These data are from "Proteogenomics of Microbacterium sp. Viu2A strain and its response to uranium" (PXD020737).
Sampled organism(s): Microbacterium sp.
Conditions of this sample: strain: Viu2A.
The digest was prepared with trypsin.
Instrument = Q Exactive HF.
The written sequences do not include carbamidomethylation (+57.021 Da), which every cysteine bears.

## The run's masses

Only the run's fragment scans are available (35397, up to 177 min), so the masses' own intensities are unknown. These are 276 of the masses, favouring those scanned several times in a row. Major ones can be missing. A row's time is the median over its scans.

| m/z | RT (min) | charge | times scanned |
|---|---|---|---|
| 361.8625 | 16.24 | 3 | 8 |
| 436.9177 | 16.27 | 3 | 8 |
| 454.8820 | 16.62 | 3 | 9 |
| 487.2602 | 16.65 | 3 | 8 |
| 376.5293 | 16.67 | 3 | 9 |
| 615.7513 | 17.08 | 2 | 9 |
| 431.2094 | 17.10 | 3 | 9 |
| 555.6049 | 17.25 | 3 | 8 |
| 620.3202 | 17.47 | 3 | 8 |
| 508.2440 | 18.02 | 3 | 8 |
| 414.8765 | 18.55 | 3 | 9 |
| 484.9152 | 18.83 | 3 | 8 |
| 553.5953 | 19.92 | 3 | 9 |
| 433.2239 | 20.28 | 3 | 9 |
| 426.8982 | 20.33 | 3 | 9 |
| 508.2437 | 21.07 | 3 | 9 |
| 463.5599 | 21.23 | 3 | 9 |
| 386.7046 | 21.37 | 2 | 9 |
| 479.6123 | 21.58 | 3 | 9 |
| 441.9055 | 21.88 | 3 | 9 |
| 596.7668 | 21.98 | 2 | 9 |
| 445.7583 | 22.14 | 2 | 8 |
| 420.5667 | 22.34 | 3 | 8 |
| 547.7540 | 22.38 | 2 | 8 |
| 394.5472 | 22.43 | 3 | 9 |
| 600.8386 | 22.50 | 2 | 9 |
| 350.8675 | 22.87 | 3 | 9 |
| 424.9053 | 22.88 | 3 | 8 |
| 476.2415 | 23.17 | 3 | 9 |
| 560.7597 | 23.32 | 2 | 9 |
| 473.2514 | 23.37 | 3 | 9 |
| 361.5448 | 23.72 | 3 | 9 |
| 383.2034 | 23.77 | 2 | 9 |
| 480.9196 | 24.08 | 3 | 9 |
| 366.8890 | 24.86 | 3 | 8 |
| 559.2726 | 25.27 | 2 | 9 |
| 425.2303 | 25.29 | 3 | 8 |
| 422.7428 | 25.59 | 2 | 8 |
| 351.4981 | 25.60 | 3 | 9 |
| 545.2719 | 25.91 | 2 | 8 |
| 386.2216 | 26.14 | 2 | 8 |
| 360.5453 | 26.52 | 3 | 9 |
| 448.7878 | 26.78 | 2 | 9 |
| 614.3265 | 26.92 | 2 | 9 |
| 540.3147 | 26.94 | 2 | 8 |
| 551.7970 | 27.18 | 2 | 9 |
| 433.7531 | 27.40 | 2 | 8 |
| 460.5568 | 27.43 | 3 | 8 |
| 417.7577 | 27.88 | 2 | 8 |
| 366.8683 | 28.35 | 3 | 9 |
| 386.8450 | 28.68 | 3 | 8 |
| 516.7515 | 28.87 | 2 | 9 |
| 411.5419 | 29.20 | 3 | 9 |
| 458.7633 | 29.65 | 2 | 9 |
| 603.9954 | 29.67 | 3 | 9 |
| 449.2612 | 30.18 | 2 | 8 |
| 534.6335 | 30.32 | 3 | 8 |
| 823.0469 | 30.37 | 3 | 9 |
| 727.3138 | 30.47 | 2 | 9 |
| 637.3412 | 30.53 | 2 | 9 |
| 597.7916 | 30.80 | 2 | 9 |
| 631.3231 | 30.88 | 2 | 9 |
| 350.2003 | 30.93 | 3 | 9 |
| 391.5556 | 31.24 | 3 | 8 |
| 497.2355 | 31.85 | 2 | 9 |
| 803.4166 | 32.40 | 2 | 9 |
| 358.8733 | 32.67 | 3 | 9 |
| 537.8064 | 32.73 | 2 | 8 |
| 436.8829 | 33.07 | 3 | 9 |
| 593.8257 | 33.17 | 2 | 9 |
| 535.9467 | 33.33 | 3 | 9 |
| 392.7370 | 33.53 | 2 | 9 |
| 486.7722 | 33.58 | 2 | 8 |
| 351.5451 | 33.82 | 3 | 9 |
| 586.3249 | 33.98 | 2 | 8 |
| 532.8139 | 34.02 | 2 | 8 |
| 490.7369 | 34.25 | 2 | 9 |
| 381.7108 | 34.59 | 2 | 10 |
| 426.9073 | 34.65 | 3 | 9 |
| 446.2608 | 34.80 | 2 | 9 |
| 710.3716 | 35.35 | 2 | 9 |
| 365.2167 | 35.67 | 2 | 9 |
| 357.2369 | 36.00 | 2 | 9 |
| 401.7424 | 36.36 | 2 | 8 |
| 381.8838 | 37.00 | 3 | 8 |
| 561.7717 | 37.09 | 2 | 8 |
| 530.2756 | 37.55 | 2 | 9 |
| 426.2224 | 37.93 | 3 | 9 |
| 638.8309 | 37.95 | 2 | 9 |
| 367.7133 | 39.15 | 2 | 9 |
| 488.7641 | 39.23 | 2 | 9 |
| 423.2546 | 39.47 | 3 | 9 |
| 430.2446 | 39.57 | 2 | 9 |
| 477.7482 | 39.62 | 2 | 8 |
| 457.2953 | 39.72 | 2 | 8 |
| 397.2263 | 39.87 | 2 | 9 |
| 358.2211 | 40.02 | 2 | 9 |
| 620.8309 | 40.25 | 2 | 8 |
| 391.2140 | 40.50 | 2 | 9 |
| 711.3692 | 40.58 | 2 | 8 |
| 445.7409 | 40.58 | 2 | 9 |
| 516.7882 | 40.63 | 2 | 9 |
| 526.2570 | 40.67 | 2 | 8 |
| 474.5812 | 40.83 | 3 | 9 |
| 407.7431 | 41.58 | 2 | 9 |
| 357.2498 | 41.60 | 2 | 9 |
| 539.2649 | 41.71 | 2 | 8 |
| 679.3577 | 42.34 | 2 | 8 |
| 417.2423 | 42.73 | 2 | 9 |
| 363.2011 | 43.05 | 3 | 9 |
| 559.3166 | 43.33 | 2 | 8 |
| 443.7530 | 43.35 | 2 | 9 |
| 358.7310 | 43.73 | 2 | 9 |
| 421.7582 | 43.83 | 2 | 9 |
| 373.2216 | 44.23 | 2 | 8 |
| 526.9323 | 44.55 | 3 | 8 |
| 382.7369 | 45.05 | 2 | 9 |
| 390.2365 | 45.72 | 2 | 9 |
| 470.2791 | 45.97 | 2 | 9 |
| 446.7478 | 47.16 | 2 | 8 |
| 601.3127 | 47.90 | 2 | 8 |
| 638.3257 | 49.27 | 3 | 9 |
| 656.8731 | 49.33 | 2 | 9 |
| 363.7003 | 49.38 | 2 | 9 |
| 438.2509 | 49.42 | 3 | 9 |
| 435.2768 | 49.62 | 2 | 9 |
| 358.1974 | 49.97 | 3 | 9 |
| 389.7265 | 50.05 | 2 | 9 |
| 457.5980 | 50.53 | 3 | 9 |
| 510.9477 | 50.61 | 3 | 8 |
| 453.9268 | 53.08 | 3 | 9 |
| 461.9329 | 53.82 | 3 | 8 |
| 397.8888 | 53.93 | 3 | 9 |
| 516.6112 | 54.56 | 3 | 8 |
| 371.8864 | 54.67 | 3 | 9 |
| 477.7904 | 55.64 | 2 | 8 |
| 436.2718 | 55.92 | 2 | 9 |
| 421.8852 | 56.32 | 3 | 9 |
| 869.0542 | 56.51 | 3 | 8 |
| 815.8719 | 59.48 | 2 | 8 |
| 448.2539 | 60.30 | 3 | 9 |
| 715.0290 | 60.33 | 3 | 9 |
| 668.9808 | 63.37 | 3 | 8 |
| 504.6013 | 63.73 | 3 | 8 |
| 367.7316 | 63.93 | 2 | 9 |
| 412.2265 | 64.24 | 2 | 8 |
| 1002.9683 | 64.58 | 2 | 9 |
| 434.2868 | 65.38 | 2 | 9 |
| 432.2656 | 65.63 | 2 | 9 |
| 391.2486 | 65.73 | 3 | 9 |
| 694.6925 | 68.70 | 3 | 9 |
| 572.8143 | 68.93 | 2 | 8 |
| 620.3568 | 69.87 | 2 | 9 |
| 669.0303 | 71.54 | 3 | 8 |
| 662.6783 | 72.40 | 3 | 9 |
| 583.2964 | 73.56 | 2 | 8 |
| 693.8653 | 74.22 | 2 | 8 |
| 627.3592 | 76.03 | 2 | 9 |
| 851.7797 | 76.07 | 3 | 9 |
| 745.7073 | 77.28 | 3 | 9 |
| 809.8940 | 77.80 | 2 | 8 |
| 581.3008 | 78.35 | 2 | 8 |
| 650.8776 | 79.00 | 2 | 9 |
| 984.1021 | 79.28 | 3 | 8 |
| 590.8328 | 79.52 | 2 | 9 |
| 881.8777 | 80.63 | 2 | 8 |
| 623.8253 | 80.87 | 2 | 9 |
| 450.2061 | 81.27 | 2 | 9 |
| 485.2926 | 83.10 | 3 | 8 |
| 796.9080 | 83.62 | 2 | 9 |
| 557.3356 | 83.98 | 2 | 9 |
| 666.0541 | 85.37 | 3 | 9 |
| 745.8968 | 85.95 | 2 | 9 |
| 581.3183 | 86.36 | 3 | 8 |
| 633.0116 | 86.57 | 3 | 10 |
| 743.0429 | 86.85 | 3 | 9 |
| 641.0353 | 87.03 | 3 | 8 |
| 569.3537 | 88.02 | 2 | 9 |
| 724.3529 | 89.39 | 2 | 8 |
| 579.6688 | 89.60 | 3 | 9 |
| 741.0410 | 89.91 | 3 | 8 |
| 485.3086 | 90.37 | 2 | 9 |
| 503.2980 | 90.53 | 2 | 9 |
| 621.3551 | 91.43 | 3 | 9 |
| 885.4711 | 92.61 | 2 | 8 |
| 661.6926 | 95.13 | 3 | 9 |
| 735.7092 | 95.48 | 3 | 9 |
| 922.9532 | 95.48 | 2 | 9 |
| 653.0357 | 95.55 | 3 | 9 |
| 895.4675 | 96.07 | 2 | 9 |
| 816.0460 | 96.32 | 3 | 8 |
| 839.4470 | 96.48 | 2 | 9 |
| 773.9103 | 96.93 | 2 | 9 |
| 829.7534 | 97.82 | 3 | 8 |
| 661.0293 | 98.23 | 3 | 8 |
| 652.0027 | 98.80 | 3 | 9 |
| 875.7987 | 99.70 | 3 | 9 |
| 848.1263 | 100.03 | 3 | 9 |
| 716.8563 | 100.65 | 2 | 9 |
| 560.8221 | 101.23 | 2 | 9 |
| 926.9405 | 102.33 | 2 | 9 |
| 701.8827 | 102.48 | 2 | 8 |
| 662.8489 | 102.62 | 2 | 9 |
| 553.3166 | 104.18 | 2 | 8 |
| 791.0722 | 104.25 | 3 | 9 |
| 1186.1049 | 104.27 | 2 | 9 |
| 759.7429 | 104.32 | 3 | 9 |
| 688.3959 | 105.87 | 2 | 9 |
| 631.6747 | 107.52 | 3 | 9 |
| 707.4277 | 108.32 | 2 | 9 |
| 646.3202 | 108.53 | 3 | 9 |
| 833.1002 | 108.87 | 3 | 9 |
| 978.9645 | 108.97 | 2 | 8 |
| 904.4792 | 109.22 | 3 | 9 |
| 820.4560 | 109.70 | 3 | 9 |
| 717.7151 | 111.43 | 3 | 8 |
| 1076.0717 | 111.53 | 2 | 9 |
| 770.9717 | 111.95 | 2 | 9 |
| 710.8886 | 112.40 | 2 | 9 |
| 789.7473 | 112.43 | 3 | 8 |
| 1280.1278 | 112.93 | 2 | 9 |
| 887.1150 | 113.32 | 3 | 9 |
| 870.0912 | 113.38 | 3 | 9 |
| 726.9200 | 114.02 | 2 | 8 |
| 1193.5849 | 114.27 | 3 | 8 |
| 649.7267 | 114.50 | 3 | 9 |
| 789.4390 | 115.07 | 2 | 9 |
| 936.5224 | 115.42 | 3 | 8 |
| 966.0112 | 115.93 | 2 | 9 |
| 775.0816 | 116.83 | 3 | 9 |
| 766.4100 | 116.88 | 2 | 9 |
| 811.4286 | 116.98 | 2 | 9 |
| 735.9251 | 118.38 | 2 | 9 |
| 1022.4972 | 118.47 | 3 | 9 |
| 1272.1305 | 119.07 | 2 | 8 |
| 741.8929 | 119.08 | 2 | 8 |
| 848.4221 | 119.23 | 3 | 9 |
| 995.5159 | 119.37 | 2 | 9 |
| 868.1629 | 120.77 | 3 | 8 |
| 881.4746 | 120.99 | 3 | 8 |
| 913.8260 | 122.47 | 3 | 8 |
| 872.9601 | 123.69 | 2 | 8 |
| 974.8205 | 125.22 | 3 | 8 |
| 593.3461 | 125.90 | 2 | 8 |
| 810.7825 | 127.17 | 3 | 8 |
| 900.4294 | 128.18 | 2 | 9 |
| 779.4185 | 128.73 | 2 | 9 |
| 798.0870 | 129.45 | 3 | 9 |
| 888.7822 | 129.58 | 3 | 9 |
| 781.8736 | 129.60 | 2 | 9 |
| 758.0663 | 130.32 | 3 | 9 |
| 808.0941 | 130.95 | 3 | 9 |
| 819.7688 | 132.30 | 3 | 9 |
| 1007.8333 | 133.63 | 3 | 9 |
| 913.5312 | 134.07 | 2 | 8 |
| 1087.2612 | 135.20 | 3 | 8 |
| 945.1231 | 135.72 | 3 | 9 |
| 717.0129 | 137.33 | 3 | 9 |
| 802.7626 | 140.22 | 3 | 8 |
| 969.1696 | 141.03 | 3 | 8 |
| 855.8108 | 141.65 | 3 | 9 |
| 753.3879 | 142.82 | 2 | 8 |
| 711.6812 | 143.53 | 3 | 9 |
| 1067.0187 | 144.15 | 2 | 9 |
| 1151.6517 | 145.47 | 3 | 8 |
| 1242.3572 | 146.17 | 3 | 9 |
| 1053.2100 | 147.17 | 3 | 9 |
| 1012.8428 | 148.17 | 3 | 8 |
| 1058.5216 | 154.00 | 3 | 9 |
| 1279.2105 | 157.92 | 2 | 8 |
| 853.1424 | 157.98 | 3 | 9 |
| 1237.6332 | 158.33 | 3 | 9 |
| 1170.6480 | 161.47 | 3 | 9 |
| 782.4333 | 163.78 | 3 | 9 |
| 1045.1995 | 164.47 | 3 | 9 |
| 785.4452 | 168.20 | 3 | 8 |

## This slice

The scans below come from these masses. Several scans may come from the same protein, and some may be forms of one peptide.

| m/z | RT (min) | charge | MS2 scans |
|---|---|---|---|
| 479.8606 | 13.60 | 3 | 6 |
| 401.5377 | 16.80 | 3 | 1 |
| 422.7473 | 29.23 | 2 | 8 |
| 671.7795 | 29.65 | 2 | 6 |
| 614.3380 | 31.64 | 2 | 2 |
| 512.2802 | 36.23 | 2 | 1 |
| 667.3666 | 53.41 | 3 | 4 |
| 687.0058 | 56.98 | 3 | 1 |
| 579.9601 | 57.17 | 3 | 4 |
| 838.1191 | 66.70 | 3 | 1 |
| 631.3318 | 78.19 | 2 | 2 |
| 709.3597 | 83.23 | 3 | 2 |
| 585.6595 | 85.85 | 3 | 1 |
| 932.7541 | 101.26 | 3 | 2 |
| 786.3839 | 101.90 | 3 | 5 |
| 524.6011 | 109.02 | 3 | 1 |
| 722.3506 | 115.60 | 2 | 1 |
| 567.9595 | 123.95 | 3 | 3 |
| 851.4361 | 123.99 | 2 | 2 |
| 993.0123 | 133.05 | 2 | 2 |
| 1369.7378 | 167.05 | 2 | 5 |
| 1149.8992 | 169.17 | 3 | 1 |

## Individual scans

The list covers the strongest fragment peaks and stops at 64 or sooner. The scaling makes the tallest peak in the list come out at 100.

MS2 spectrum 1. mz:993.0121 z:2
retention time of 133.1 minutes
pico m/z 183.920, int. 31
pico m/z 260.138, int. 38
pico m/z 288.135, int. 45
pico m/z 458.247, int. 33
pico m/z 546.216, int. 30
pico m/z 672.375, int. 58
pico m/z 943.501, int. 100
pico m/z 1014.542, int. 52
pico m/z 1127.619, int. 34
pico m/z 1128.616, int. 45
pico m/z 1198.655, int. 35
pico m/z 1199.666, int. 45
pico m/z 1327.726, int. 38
Likeliest peptide: TWEELQALAGVDLTPWR
Match confidence: confident, 99%
Protein: a variant or close relative of Peptidase M13 (F6W70_01225, A0AAD3X4Q1, Microbacterium maritypicum)
Labelled peaks: 260.138 is a2 | 288.135 is b2 | 458.247 is y3 | 546.216 is b4 | 672.375 is y5 | 943.501 is y8 | 1014.542 is y9 | 1127.619 is y10 | 1128.616 is y10 iso1 | 1198.655 is y11 | 1199.666 is y11 iso1

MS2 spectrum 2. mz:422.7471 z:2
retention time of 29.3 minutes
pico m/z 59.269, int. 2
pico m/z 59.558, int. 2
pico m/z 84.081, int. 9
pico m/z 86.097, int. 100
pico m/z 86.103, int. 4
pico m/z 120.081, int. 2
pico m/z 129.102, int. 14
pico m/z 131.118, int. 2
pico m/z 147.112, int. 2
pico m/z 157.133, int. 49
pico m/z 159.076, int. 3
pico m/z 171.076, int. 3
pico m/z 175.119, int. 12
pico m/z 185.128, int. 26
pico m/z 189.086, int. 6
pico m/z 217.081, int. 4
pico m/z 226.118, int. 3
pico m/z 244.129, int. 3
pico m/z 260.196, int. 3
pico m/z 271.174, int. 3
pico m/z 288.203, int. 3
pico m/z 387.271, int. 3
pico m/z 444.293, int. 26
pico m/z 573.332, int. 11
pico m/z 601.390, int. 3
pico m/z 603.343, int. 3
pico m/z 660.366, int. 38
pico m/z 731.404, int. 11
Likeliest peptide: LASEGVIR
Match confidence: confident, 99%
Protein: 5-oxoprolinase subunit A (pxpA, A0AAD3ZY45, Microbacterium maritypicum)
Labelled peaks: 86.097 is imm L/I | 157.133 is a2 | 159.076 is internal AS | 175.119 is y1 | 185.128 is b2 | 189.086 is internal SE-CO | 217.081 is internal SE | 271.174 is y2-NH3 | 288.203 is y2 | 387.271 is y3 | 444.293 is y4 | 573.332 is y5 | 660.366 is y6 | 731.404 is y7

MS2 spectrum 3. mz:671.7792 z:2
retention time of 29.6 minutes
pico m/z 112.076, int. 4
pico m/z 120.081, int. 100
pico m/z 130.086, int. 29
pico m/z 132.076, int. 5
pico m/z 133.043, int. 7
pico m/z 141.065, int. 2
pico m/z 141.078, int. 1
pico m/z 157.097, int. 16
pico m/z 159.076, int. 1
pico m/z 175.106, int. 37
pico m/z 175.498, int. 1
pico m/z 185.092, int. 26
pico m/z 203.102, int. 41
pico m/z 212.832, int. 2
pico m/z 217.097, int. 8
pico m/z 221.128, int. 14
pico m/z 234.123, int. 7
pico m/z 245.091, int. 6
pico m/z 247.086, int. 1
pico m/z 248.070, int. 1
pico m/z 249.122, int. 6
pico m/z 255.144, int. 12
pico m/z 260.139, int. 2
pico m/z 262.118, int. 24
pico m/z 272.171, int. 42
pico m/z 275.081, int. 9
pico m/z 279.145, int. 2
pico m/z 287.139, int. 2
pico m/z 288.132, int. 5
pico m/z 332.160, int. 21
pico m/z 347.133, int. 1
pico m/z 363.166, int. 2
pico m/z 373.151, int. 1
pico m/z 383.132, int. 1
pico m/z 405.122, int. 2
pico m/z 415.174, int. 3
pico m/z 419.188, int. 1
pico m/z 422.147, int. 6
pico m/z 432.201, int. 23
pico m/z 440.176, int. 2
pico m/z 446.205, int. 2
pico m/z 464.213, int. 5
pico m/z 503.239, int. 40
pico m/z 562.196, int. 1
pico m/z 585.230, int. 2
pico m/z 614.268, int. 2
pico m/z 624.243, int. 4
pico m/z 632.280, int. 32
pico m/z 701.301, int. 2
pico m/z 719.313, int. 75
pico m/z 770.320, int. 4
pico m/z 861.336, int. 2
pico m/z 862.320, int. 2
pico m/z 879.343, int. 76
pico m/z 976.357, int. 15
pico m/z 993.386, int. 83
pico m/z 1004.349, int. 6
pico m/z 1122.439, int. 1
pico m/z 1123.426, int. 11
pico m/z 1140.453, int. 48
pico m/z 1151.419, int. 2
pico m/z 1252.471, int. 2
Likeliest peptide: TTFNCSEACPR
Match confidence: confident, 99%
Protein: Succinate dehydrogenase iron-sulfur subunit (NMQ05_06185, A0ACD4B9V7, Microbacterium maritypicum)
Labelled peaks: 120.081 is imm F | 133.043 is imm C(cam) | 175.106 is a2 | 185.092 is b2-H2O | 203.102 is b2 | 221.128 is internal TF-CO | 234.123 is internal FN-CO | 247.086 is internal NC-CO | 248.070 is internal CS | 249.122 is internal TF | 255.144 is y2-NH3 | 262.118 is internal FN | 272.171 is y2 | 275.081 is internal NC | 332.160 is b3-H2O | 363.166 is internal TFN | 415.174 is y3-NH3 | 422.147 is internal FNC | 432.201 is y3 | 440.176 is y7^2 | 446.205 is b4-H2O | 464.213 is b4 | 503.239 is y4 | 614.268 is y5-H2O | 624.243 is b5 | 632.280 is y5 | 701.301 is y6-H2O | 719.313 is y6 | 861.336 is y7-H2O | 862.320 is y7-NH3 | 879.343 is y7 | 976.357 is y8-NH3 | 993.386 is y8 | 1122.439 is y9-H2O | 1123.426 is y9-NH3 | 1140.453 is y9 | 1151.419 is b10-NH3

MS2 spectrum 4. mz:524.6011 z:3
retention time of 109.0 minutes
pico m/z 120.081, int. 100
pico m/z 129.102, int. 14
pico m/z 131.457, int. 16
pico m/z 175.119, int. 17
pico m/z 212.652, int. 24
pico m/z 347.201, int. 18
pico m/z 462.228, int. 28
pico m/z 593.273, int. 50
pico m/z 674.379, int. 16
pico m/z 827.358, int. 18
Likeliest peptide: KIGDLFASFMDTAR
Match confidence: probable, 90%
Protein: Peptidase M13 (F6W70_01225, A0AAD3X4Q1, Microbacterium maritypicum)
Labelled peaks: 120.081 is imm F | 175.119 is y1 | 347.201 is y3 | 462.228 is y4 | 593.273 is y5 | 674.379 is b6 | 827.358 is y7

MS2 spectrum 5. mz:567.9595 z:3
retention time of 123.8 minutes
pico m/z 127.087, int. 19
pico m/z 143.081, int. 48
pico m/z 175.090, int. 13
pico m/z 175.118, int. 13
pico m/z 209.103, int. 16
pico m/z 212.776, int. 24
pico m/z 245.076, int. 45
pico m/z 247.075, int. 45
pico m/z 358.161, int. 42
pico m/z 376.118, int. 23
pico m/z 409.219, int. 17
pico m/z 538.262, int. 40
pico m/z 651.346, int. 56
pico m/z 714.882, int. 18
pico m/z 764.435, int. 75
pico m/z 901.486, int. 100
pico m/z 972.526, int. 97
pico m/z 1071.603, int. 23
Likeliest peptide: AAMDELVAHLIEAYR
Match confidence: confident, 99%
Protein: Peptidase M13 (F6W70_01225, A0AAD3X4Q1, Microbacterium maritypicum)
Labelled peaks: 143.081 is b2 | 175.118 is y1 | 209.103 is internal AH | 245.076 is internal DE | 247.075 is internal MD | 358.161 is internal DEL | 376.118 is internal MDE | 409.219 is y3 | 538.262 is y4 | 651.346 is y5 | 714.882 is y12^2 | 764.435 is y6 | 901.486 is y7 | 972.526 is y8 | 1071.603 is y9

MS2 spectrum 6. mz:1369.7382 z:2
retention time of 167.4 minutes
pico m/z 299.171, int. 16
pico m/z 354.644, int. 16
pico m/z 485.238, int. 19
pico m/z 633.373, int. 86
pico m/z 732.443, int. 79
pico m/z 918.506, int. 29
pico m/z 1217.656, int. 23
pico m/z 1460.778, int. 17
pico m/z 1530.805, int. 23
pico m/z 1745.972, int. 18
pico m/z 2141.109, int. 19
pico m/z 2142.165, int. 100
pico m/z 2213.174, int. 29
Likeliest peptide: IDAAGVAPLADTLAEIDAIADVPTFLR
Match confidence: possible, 60%
Competing matches: none of these [possible, 40%]
Protein: Peptidase M13 (F6W70_01225, A0AAD3X4Q1, Microbacterium maritypicum), if the peptide is right
Labelled peaks: 299.171 is internal AAGV | 633.373 is y5 | 732.443 is y6 | 918.506 is y8 | 1217.656 is y11 | 1530.805 is y14

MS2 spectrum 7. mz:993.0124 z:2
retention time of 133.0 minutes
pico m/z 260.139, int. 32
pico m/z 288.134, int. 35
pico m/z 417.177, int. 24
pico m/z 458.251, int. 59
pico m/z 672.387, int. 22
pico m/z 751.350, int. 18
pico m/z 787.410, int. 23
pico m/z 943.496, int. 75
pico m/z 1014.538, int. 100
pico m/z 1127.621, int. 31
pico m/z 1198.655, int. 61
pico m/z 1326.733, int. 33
The same precursor as scan 1 and at about the same time. Recurring here: that scan's b2, y3, y5, y8, y9, y10 and y11.
Likeliest peptide: TWEELQALAGVDLTPWR
Match confidence: confident, 99%
Protein: a variant or close relative of Peptidase M13 (F6W70_01225, A0AAD3X4Q1, Microbacterium maritypicum)
Labelled peaks: 260.139 is a2 | 288.134 is b2 | 417.177 is b3 | 458.251 is y3 | 672.387 is y5 | 787.410 is y6 | 943.496 is y8 | 1014.538 is y9 | 1127.621 is y10 | 1198.655 is y11

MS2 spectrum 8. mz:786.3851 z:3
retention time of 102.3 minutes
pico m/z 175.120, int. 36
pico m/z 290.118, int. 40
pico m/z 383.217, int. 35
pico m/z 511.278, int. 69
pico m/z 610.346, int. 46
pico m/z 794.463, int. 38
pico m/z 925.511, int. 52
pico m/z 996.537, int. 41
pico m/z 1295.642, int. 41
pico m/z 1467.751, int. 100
Likeliest peptide: SAMLEVVCPSSEAAMALVGAAHR
Match confidence: probable, 90%
Protein: Probable cell division protein WhiA (whiA, A0A4Y4B8D2, Microbacterium maritypicum)
Labelled peaks: 175.120 is y1 | 290.118 is b3 | 383.217 is y3 | 511.278 is y5 | 610.346 is y6 | 794.463 is y8 | 925.511 is y9 | 996.537 is y10 | 1467.751 is y15

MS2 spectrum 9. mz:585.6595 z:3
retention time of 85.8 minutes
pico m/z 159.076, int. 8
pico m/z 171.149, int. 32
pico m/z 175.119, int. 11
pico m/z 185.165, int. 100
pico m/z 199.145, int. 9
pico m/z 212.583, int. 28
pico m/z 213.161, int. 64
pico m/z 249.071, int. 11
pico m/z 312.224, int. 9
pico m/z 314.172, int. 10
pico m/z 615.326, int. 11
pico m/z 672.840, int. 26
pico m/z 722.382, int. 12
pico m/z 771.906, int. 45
Likeliest peptide: LVVVDLEIEDDRIAR
Match confidence: probable, 90%
Protein: Biotin/lipoate A/B protein ligase family protein (PWF71_15000, A0AAJ5VAB9, Microbacterium maritypicum)
Labelled peaks: 171.149 is internal VV-CO | 175.119 is y1 | 185.165 is a2 | 199.145 is internal VV | 213.161 is b2 | 312.224 is b3 | 314.172 is internal VVD | 615.326 is y10^2 | 672.840 is y11^2 | 722.382 is y12^2 | 771.906 is y13^2

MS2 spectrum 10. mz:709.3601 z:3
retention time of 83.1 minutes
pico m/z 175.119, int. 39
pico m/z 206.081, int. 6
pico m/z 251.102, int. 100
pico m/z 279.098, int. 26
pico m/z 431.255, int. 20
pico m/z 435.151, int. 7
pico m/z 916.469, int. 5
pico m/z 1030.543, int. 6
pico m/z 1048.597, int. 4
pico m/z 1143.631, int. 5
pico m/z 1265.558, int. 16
Likeliest peptide: DYSSLEIDRADLFGNVRR
Match confidence: possible, 60%
Competing matches: none of these [possible, 40%]
Protein: Peptidase M13 (F6W70_01225, A0AAD3X4Q1, Microbacterium maritypicum), if the peptide is right
Labelled peaks: 175.119 is y1 | 251.102 is a2 | 279.098 is b2 | 431.255 is y7^2 | 435.151 is b4-H2O | 1030.543 is y9-NH3 | 1265.558 is b11

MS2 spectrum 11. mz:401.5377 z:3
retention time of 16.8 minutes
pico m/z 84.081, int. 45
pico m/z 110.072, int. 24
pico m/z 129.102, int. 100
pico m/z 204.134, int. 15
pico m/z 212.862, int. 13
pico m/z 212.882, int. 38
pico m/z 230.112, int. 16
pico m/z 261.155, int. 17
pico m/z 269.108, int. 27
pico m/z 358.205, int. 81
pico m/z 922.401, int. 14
Likeliest peptide: MHGEYKVPGGK
Match confidence: probable, 90%
Protein: Biotin/lipoate A/B protein ligase family protein (PWF71_15000, A0AAJ5VAB9, Microbacterium maritypicum)
Labelled peaks: 84.081 is imm K-NH3 | 110.072 is imm H | 129.102 is y1-H2O | 204.134 is y2 | 261.155 is y3 | 269.108 is b2 | 358.205 is y4

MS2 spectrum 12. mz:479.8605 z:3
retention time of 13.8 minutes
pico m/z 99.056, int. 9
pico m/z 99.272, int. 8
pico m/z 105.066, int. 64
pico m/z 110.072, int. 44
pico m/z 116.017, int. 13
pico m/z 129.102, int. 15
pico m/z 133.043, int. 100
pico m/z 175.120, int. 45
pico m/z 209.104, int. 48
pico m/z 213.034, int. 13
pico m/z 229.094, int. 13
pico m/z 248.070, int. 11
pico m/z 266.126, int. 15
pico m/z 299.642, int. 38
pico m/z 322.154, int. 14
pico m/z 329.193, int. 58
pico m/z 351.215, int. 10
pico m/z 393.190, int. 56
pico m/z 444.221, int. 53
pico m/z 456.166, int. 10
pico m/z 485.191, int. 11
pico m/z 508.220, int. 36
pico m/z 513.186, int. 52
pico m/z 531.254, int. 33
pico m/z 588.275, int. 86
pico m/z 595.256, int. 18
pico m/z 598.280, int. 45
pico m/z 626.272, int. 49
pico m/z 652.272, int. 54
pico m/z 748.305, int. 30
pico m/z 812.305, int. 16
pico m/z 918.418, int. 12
Likeliest peptide: SCAHGICGSDAM[+15.9949]R
Match confidence: confident, 99%
Protein: Succinate dehydrogenase iron-sulfur subunit (NMQ05_06185, A0ACD4B9V7, Microbacterium maritypicum)
Labelled peaks: 110.072 is imm H | 133.043 is imm C(cam) | 175.120 is y1 | 248.070 is b2 | 266.126 is internal AHG | 322.154 is y2 | 329.193 is y3-CH4SO | 393.190 is y3 | 444.221 is y4-CH4SO | 456.166 is b4 | 485.191 is a5 | 508.220 is y4 | 513.186 is b5 | 531.254 is y5-CH4SO | 588.275 is y6-CH4SO | 595.256 is y5 | 598.280 is a6 | 626.272 is b6 | 652.272 is y6 | 748.305 is y7-CH4SO | 812.305 is y7

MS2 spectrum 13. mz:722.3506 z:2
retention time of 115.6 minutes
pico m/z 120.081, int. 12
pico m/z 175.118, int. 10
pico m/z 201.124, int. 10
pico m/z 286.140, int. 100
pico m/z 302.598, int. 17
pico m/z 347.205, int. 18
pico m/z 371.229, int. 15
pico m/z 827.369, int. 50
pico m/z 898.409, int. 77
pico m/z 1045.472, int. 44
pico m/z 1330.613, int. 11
Compared with scan 4, this peptide measures about 128.09 Da lighter. Shared peaks include that scan's y1, y3 and y7.
Likeliest peptide: IGDLFASFMDTAR
Match confidence: confident, 99%
Protein: Peptidase M13 (F6W70_01225, A0AAD3X4Q1, Microbacterium maritypicum)
Labelled peaks: 120.081 is imm F | 175.118 is y1 | 286.140 is b3 | 347.205 is y3 | 827.369 is y7 | 898.409 is y8 | 1045.472 is y9 | 1330.613 is y12

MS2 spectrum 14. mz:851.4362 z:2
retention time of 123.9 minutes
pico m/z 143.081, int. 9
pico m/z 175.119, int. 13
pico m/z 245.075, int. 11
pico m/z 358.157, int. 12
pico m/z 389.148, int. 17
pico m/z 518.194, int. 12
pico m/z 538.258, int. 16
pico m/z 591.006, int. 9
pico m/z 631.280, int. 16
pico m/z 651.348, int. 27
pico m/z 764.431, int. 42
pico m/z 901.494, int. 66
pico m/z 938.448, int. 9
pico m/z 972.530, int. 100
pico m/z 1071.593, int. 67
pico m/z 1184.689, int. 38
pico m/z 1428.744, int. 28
Same neutral mass as scan 5, in a different charge state and at about the same time. Recurring here: scan 5's b2, y1, y4, y5, y6, y7, y8 and y9.
Likeliest peptide: AAMDELVAHLIEAYR
Match confidence: confident, 99%
Protein: Peptidase M13 (F6W70_01225, A0AAD3X4Q1, Microbacterium maritypicum)
Labelled peaks: 143.081 is b2 | 175.119 is y1 | 245.075 is internal DE | 389.148 is b4 | 518.194 is b5 | 538.258 is y4 | 631.280 is b6 | 651.348 is y5 | 764.431 is y6 | 901.494 is y7 | 938.448 is b9 | 972.530 is y8 | 1071.593 is y9 | 1184.689 is y10 | 1428.744 is y12

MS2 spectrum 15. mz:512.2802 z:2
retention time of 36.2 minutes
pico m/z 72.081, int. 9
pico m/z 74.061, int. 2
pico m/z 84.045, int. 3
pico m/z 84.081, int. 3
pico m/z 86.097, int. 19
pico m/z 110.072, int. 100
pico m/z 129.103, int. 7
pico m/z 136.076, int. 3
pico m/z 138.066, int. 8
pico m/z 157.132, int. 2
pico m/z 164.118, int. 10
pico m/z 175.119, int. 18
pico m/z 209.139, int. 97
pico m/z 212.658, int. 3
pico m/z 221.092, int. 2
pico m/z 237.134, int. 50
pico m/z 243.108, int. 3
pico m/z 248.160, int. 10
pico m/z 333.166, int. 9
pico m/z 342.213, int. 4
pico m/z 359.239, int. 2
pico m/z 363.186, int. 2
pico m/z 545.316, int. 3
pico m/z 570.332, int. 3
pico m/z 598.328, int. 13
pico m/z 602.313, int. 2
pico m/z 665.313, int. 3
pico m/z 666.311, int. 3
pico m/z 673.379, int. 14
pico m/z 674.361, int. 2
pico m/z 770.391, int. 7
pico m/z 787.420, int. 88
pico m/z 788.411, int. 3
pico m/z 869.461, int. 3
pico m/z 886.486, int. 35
Likeliest peptide: HVNGAWLAR
Match confidence: confident, 99%
Protein: Peptidase M13 (F6W70_01225, A0AAD3X4Q1, Microbacterium maritypicum)
Labelled peaks: 72.081 is imm V | 86.097 is imm L/I | 110.072 is imm H | 175.119 is y1 | 209.139 is a2 | 237.134 is b2 | 243.108 is internal NGA | 333.166 is b6^2 | 342.213 is y3-NH3 | 359.239 is y3 | 545.316 is y4 | 665.313 is b6 | 673.379 is y6 | 770.391 is y7-NH3 | 787.420 is y7 | 869.461 is y8-NH3 | 886.486 is y8

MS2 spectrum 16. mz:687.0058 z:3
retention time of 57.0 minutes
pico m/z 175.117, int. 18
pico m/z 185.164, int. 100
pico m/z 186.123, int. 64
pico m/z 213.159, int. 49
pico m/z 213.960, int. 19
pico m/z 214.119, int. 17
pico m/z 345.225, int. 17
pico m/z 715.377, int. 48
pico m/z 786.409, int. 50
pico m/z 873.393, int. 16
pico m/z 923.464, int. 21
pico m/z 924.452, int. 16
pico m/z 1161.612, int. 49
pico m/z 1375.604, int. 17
Likeliest peptide: LVTSANVSCGFHAGSPEGIR
Match confidence: probable, 90%
Protein: 5-oxoprolinase subunit A (pxpA, A0AAD3ZY45, Microbacterium maritypicum)
Labelled peaks: 175.117 is y1 | 185.164 is a2 | 186.123 is internal NV-CO | 213.159 is b2 | 214.119 is internal NV | 345.225 is y3 | 715.377 is y7 | 786.409 is y8 | 873.393 is y17^2 | 923.464 is y9

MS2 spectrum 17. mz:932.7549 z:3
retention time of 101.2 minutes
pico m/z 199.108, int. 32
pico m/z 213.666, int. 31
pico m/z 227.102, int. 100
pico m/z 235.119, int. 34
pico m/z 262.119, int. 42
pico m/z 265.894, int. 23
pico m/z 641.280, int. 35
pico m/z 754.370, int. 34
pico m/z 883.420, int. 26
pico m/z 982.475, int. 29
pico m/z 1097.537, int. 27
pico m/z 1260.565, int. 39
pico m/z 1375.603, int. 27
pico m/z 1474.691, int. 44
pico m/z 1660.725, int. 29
Likeliest peptide: FNPEVDAEPHWVDYDVELYSTDR
Match confidence: probable, 90%
Protein: Succinate dehydrogenase iron-sulfur subunit (NMQ05_06185, A0ACD4B9V7, Microbacterium maritypicum)
Labelled peaks: 199.108 is internal PE-CO | 227.102 is internal PE | 235.119 is internal PH | 262.119 is b2 | 641.280 is y5 | 754.370 is y6 | 883.420 is y7 | 982.475 is y8 | 1260.565 is y10 | 1375.603 is y11 | 1474.691 is y12 | 1660.725 is y13

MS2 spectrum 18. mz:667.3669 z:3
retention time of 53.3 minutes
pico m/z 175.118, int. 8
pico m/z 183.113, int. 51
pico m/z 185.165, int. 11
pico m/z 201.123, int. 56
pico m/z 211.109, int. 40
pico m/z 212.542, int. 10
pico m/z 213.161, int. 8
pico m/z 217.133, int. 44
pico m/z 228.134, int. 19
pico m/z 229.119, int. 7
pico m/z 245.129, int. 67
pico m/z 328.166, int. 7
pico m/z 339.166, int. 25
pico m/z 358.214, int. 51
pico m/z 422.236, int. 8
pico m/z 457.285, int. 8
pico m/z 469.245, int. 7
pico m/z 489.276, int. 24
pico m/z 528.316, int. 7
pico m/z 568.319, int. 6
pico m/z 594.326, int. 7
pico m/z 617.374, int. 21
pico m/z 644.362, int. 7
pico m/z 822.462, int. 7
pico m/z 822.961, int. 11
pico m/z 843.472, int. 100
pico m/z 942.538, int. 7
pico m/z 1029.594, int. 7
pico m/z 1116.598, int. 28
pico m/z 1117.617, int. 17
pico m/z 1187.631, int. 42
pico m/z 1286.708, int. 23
Likeliest peptide: EVQPFLVASSVPEKGKER
Match confidence: confident, 99%
Protein: Succinate dehydrogenase iron-sulfur subunit (NMQ05_06185, A0ACD4B9V7, Microbacterium maritypicum)
Labelled peaks: 175.118 is y1 | 185.165 is internal LV-CO | 201.123 is a2 | 211.109 is b2-H2O | 213.161 is internal LV | 217.133 is internal PF-CO | 228.134 is internal VQ | 229.119 is b2 | 245.129 is internal PF | 339.166 is b3-H2O | 358.214 is internal PFL | 422.236 is y7^2 | 489.276 is y4 | 528.316 is internal PFLVA | 594.326 is y11^2 | 617.374 is y5 | 822.462 is y15^2 | 822.961 is y15^2 iso1 | 843.472 is y7 | 942.538 is y8 | 1116.598 is y10 | 1187.631 is y11 | 1286.708 is y12

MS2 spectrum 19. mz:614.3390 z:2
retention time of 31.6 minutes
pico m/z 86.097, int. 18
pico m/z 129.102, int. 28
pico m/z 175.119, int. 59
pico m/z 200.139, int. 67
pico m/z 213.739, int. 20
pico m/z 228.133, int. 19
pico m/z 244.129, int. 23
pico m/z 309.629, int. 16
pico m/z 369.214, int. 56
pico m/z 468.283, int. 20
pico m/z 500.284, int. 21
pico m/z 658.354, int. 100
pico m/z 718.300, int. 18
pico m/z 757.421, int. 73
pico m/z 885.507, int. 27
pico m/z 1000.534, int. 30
Likeliest peptide: NIDKVGTPIDR
Match confidence: confident, 99%
Protein: Peptidase M13 (F6W70_01225, A0AAD3X4Q1, Microbacterium maritypicum)
Labelled peaks: 86.097 is imm L/I | 175.119 is y1 | 200.139 is a2 | 228.133 is b2 | 244.129 is internal DK | 369.214 is internal GTPI | 500.284 is y4 | 658.354 is y6 | 757.421 is y7 | 885.507 is y8 | 1000.534 is y9

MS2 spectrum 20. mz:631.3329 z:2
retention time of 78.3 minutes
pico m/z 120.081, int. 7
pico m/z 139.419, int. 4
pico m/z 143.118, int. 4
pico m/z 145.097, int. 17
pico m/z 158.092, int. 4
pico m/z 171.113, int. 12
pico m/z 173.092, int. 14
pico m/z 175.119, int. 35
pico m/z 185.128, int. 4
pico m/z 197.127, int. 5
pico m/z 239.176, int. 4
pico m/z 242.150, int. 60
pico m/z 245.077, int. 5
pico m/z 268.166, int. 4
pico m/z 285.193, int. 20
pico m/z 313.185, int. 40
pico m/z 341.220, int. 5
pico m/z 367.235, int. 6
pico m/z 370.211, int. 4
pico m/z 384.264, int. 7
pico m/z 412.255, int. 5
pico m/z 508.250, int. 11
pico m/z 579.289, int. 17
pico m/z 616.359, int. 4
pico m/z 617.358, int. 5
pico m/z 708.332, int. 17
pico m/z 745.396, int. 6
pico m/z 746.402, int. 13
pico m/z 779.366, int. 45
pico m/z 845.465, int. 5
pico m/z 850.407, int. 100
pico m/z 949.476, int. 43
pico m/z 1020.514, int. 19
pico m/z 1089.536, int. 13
Likeliest peptide: AGLAVAAEAFADR
Match confidence: confident, 99%
Protein: 5-oxoprolinase subunit A (pxpA, A0AAD3ZY45, Microbacterium maritypicum)
Labelled peaks: 120.081 is imm F | 143.118 is internal GL-CO | 158.092 is y1-NH3 | 171.113 is internal GL | 175.119 is y1 | 185.128 is internal LA | 242.150 is b3 | 285.193 is a4 | 313.185 is b4 | 341.220 is internal GLAV | 412.255 is b5 | 508.250 is y4 | 579.289 is y5 | 708.332 is y6 | 779.366 is y7 | 850.407 is y8 | 949.476 is y9 | 1020.514 is y10

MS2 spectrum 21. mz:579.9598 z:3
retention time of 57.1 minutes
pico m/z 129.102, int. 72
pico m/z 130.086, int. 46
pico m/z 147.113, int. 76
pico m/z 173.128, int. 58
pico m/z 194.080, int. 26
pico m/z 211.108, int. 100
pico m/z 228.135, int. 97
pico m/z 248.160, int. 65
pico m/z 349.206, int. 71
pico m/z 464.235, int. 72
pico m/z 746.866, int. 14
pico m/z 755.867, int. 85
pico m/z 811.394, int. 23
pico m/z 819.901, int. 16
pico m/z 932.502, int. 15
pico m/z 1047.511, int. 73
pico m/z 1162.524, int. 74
Likeliest peptide: VQSIADREIFDDTTK
Match confidence: probable, 90%
Protein: Succinate dehydrogenase iron-sulfur subunit (NMQ05_06185, A0ACD4B9V7, Microbacterium maritypicum)
Labelled peaks: 129.102 is y1-H2O | 130.086 is y1-NH3 | 147.113 is y1 | 211.108 is b2-NH3 | 228.135 is b2 | 248.160 is y2 | 349.206 is y3 | 464.235 is y4 | 746.866 is y13-H2O^2 | 755.867 is y13^2 | 811.394 is y14-NH3^2 | 819.901 is y14^2

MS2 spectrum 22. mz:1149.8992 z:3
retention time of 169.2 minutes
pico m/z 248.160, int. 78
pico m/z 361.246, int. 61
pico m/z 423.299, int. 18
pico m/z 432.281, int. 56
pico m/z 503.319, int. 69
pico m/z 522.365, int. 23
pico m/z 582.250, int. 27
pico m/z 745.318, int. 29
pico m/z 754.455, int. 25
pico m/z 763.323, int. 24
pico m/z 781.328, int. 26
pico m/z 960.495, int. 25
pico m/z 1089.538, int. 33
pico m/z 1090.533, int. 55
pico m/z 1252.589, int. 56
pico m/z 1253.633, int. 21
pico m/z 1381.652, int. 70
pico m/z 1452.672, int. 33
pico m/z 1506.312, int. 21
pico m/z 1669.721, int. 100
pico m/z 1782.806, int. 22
Likeliest peptide: TTTADGAYPVLLVSYLIGCAEYEDENVAALTK
Match confidence: probable, 90%
Protein: Phosphate ABC transporter substrate-binding protein PstS (pstS, A0ACD4B4D9, Microbacterium maritypicum)
Labelled peaks: 248.160 is y2 | 361.246 is y3 | 432.281 is y4 | 503.319 is y5 | 522.365 is internal PVLLV | 763.323 is b8-H2O | 781.328 is b8 | 960.495 is y9 | 1089.538 is y10 | 1090.533 is b11 | 1252.589 is y11 | 1381.652 is y12 | 1452.672 is y13 | 1669.721 is y15 | 1782.806 is y16

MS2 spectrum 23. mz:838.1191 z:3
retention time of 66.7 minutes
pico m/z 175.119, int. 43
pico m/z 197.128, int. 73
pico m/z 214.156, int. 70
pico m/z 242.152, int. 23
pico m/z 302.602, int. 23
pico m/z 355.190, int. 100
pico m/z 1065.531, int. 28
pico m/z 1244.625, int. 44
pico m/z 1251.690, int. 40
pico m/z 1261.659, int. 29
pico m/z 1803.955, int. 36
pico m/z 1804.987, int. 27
Likeliest peptide: QLGNLNREQVVPVIQDTYNRR
Match confidence: probable, 90%
Protein: DNA helicase (MLI01_01330, A0A4Y4B0K4, Microbacterium maritypicum)
Labelled peaks: 175.119 is y1 | 197.128 is internal VP | 214.156 is a2 | 242.152 is b2 | 355.190 is y5^2 | 1065.531 is y8 | 1244.625 is y10-NH3 | 1251.690 is b11 | 1261.659 is y10 | 1803.955 is b16

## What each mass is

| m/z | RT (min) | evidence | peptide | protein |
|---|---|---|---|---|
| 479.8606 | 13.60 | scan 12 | SCAHGICGSDAM[+15.9949]R | Succinate dehydrogenase iron-sulfur subunit (A0ACD4B9V7) |
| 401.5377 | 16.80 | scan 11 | MHGEYKVPGGK | Biotin/lipoate A/B protein ligase family protein (A0AAJ5VAB9) |
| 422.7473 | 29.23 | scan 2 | LASEGVIR | pxpA |
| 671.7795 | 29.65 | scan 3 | TTFNCSEACPR | Succinate dehydrogenase iron-sulfur subunit (A0ACD4B9V7) |
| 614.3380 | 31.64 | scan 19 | NIDKVGTPIDR | Peptidase M13 (A0AAD3X4Q1) |
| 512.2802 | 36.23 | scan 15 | HVNGAWLAR | Peptidase M13 (A0AAD3X4Q1) |
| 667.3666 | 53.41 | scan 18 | EVQPFLVASSVPEKGKER | Succinate dehydrogenase iron-sulfur subunit (A0ACD4B9V7) |
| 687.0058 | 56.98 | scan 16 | LVTSANVSCGFHAGSPEGIR | pxpA |
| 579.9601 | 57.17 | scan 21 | VQSIADREIFDDTTK | Succinate dehydrogenase iron-sulfur subunit (A0ACD4B9V7) |
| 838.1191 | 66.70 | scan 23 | QLGNLNREQVVPVIQDTYNRR | DNA helicase (A0A4Y4B0K4) |
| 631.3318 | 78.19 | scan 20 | AGLAVAAEAFADR | pxpA |
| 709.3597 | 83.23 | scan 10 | DYSSLEIDRADLFGNVRR (uncertain) | Peptidase M13 (A0AAD3X4Q1), if the peptide is right |
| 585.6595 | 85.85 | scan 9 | LVVVDLEIEDDRIAR | Biotin/lipoate A/B protein ligase family protein (A0AAJ5VAB9) |
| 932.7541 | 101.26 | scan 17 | FNPEVDAEPHWVDYDVELYSTDR | Succinate dehydrogenase iron-sulfur subunit (A0ACD4B9V7) |
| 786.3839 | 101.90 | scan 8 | SAMLEVVCPSSEAAMALVGAAHR | whiA |
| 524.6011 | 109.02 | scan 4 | KIGDLFASFMDTAR | Peptidase M13 (A0AAD3X4Q1) |
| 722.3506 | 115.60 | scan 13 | IGDLFASFMDTAR | Peptidase M13 (A0AAD3X4Q1) |
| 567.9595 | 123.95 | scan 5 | AAMDELVAHLIEAYR | Peptidase M13 (A0AAD3X4Q1) |
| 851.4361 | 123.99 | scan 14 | AAMDELVAHLIEAYR | Peptidase M13 (A0AAD3X4Q1) |
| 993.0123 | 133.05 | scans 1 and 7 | TWEELQALAGVDLTPWR | a variant or close relative of Peptidase M13 (A0AAD3X4Q1) |
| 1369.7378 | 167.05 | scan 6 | IDAAGVAPLADTLAEIDAIADVPTFLR (uncertain) | Peptidase M13 (A0AAD3X4Q1), if the peptide is right |
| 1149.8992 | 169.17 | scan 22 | TTTADGAYPVLLVSYLIGCAEYEDENVAALTK | pstS |

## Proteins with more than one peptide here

- Scans 1, 4, 5, 7, 13, 14, 15 and 19: 6 peptides of Peptidase M13 (F6W70_01225, A0AAD3X4Q1, Microbacterium maritypicum) or of its close relatives. Scans 6 and 10 may belong here too.
- Scans 2, 16 and 20: 3 peptides of 5-oxoprolinase subunit A (pxpA, A0AAD3ZY45, Microbacterium maritypicum). These scans cover residues 28-47, 157-169 and 200-207 of its 255 residues.
- Scans 3, 12, 17, 18 and 21: 5 peptides of Succinate dehydrogenase iron-sulfur subunit (NMQ05_06185, A0ACD4B9V7, Microbacterium maritypicum). These scans cover residues 30-52, 73-85, 134-166 and 225-235 of its 255 residues.
- Scans 9 and 11: 2 peptides of Biotin/lipoate A/B protein ligase family protein (PWF71_15000, A0AAJ5VAB9, Microbacterium maritypicum). These scans cover residues 1-26 of its 349 residues.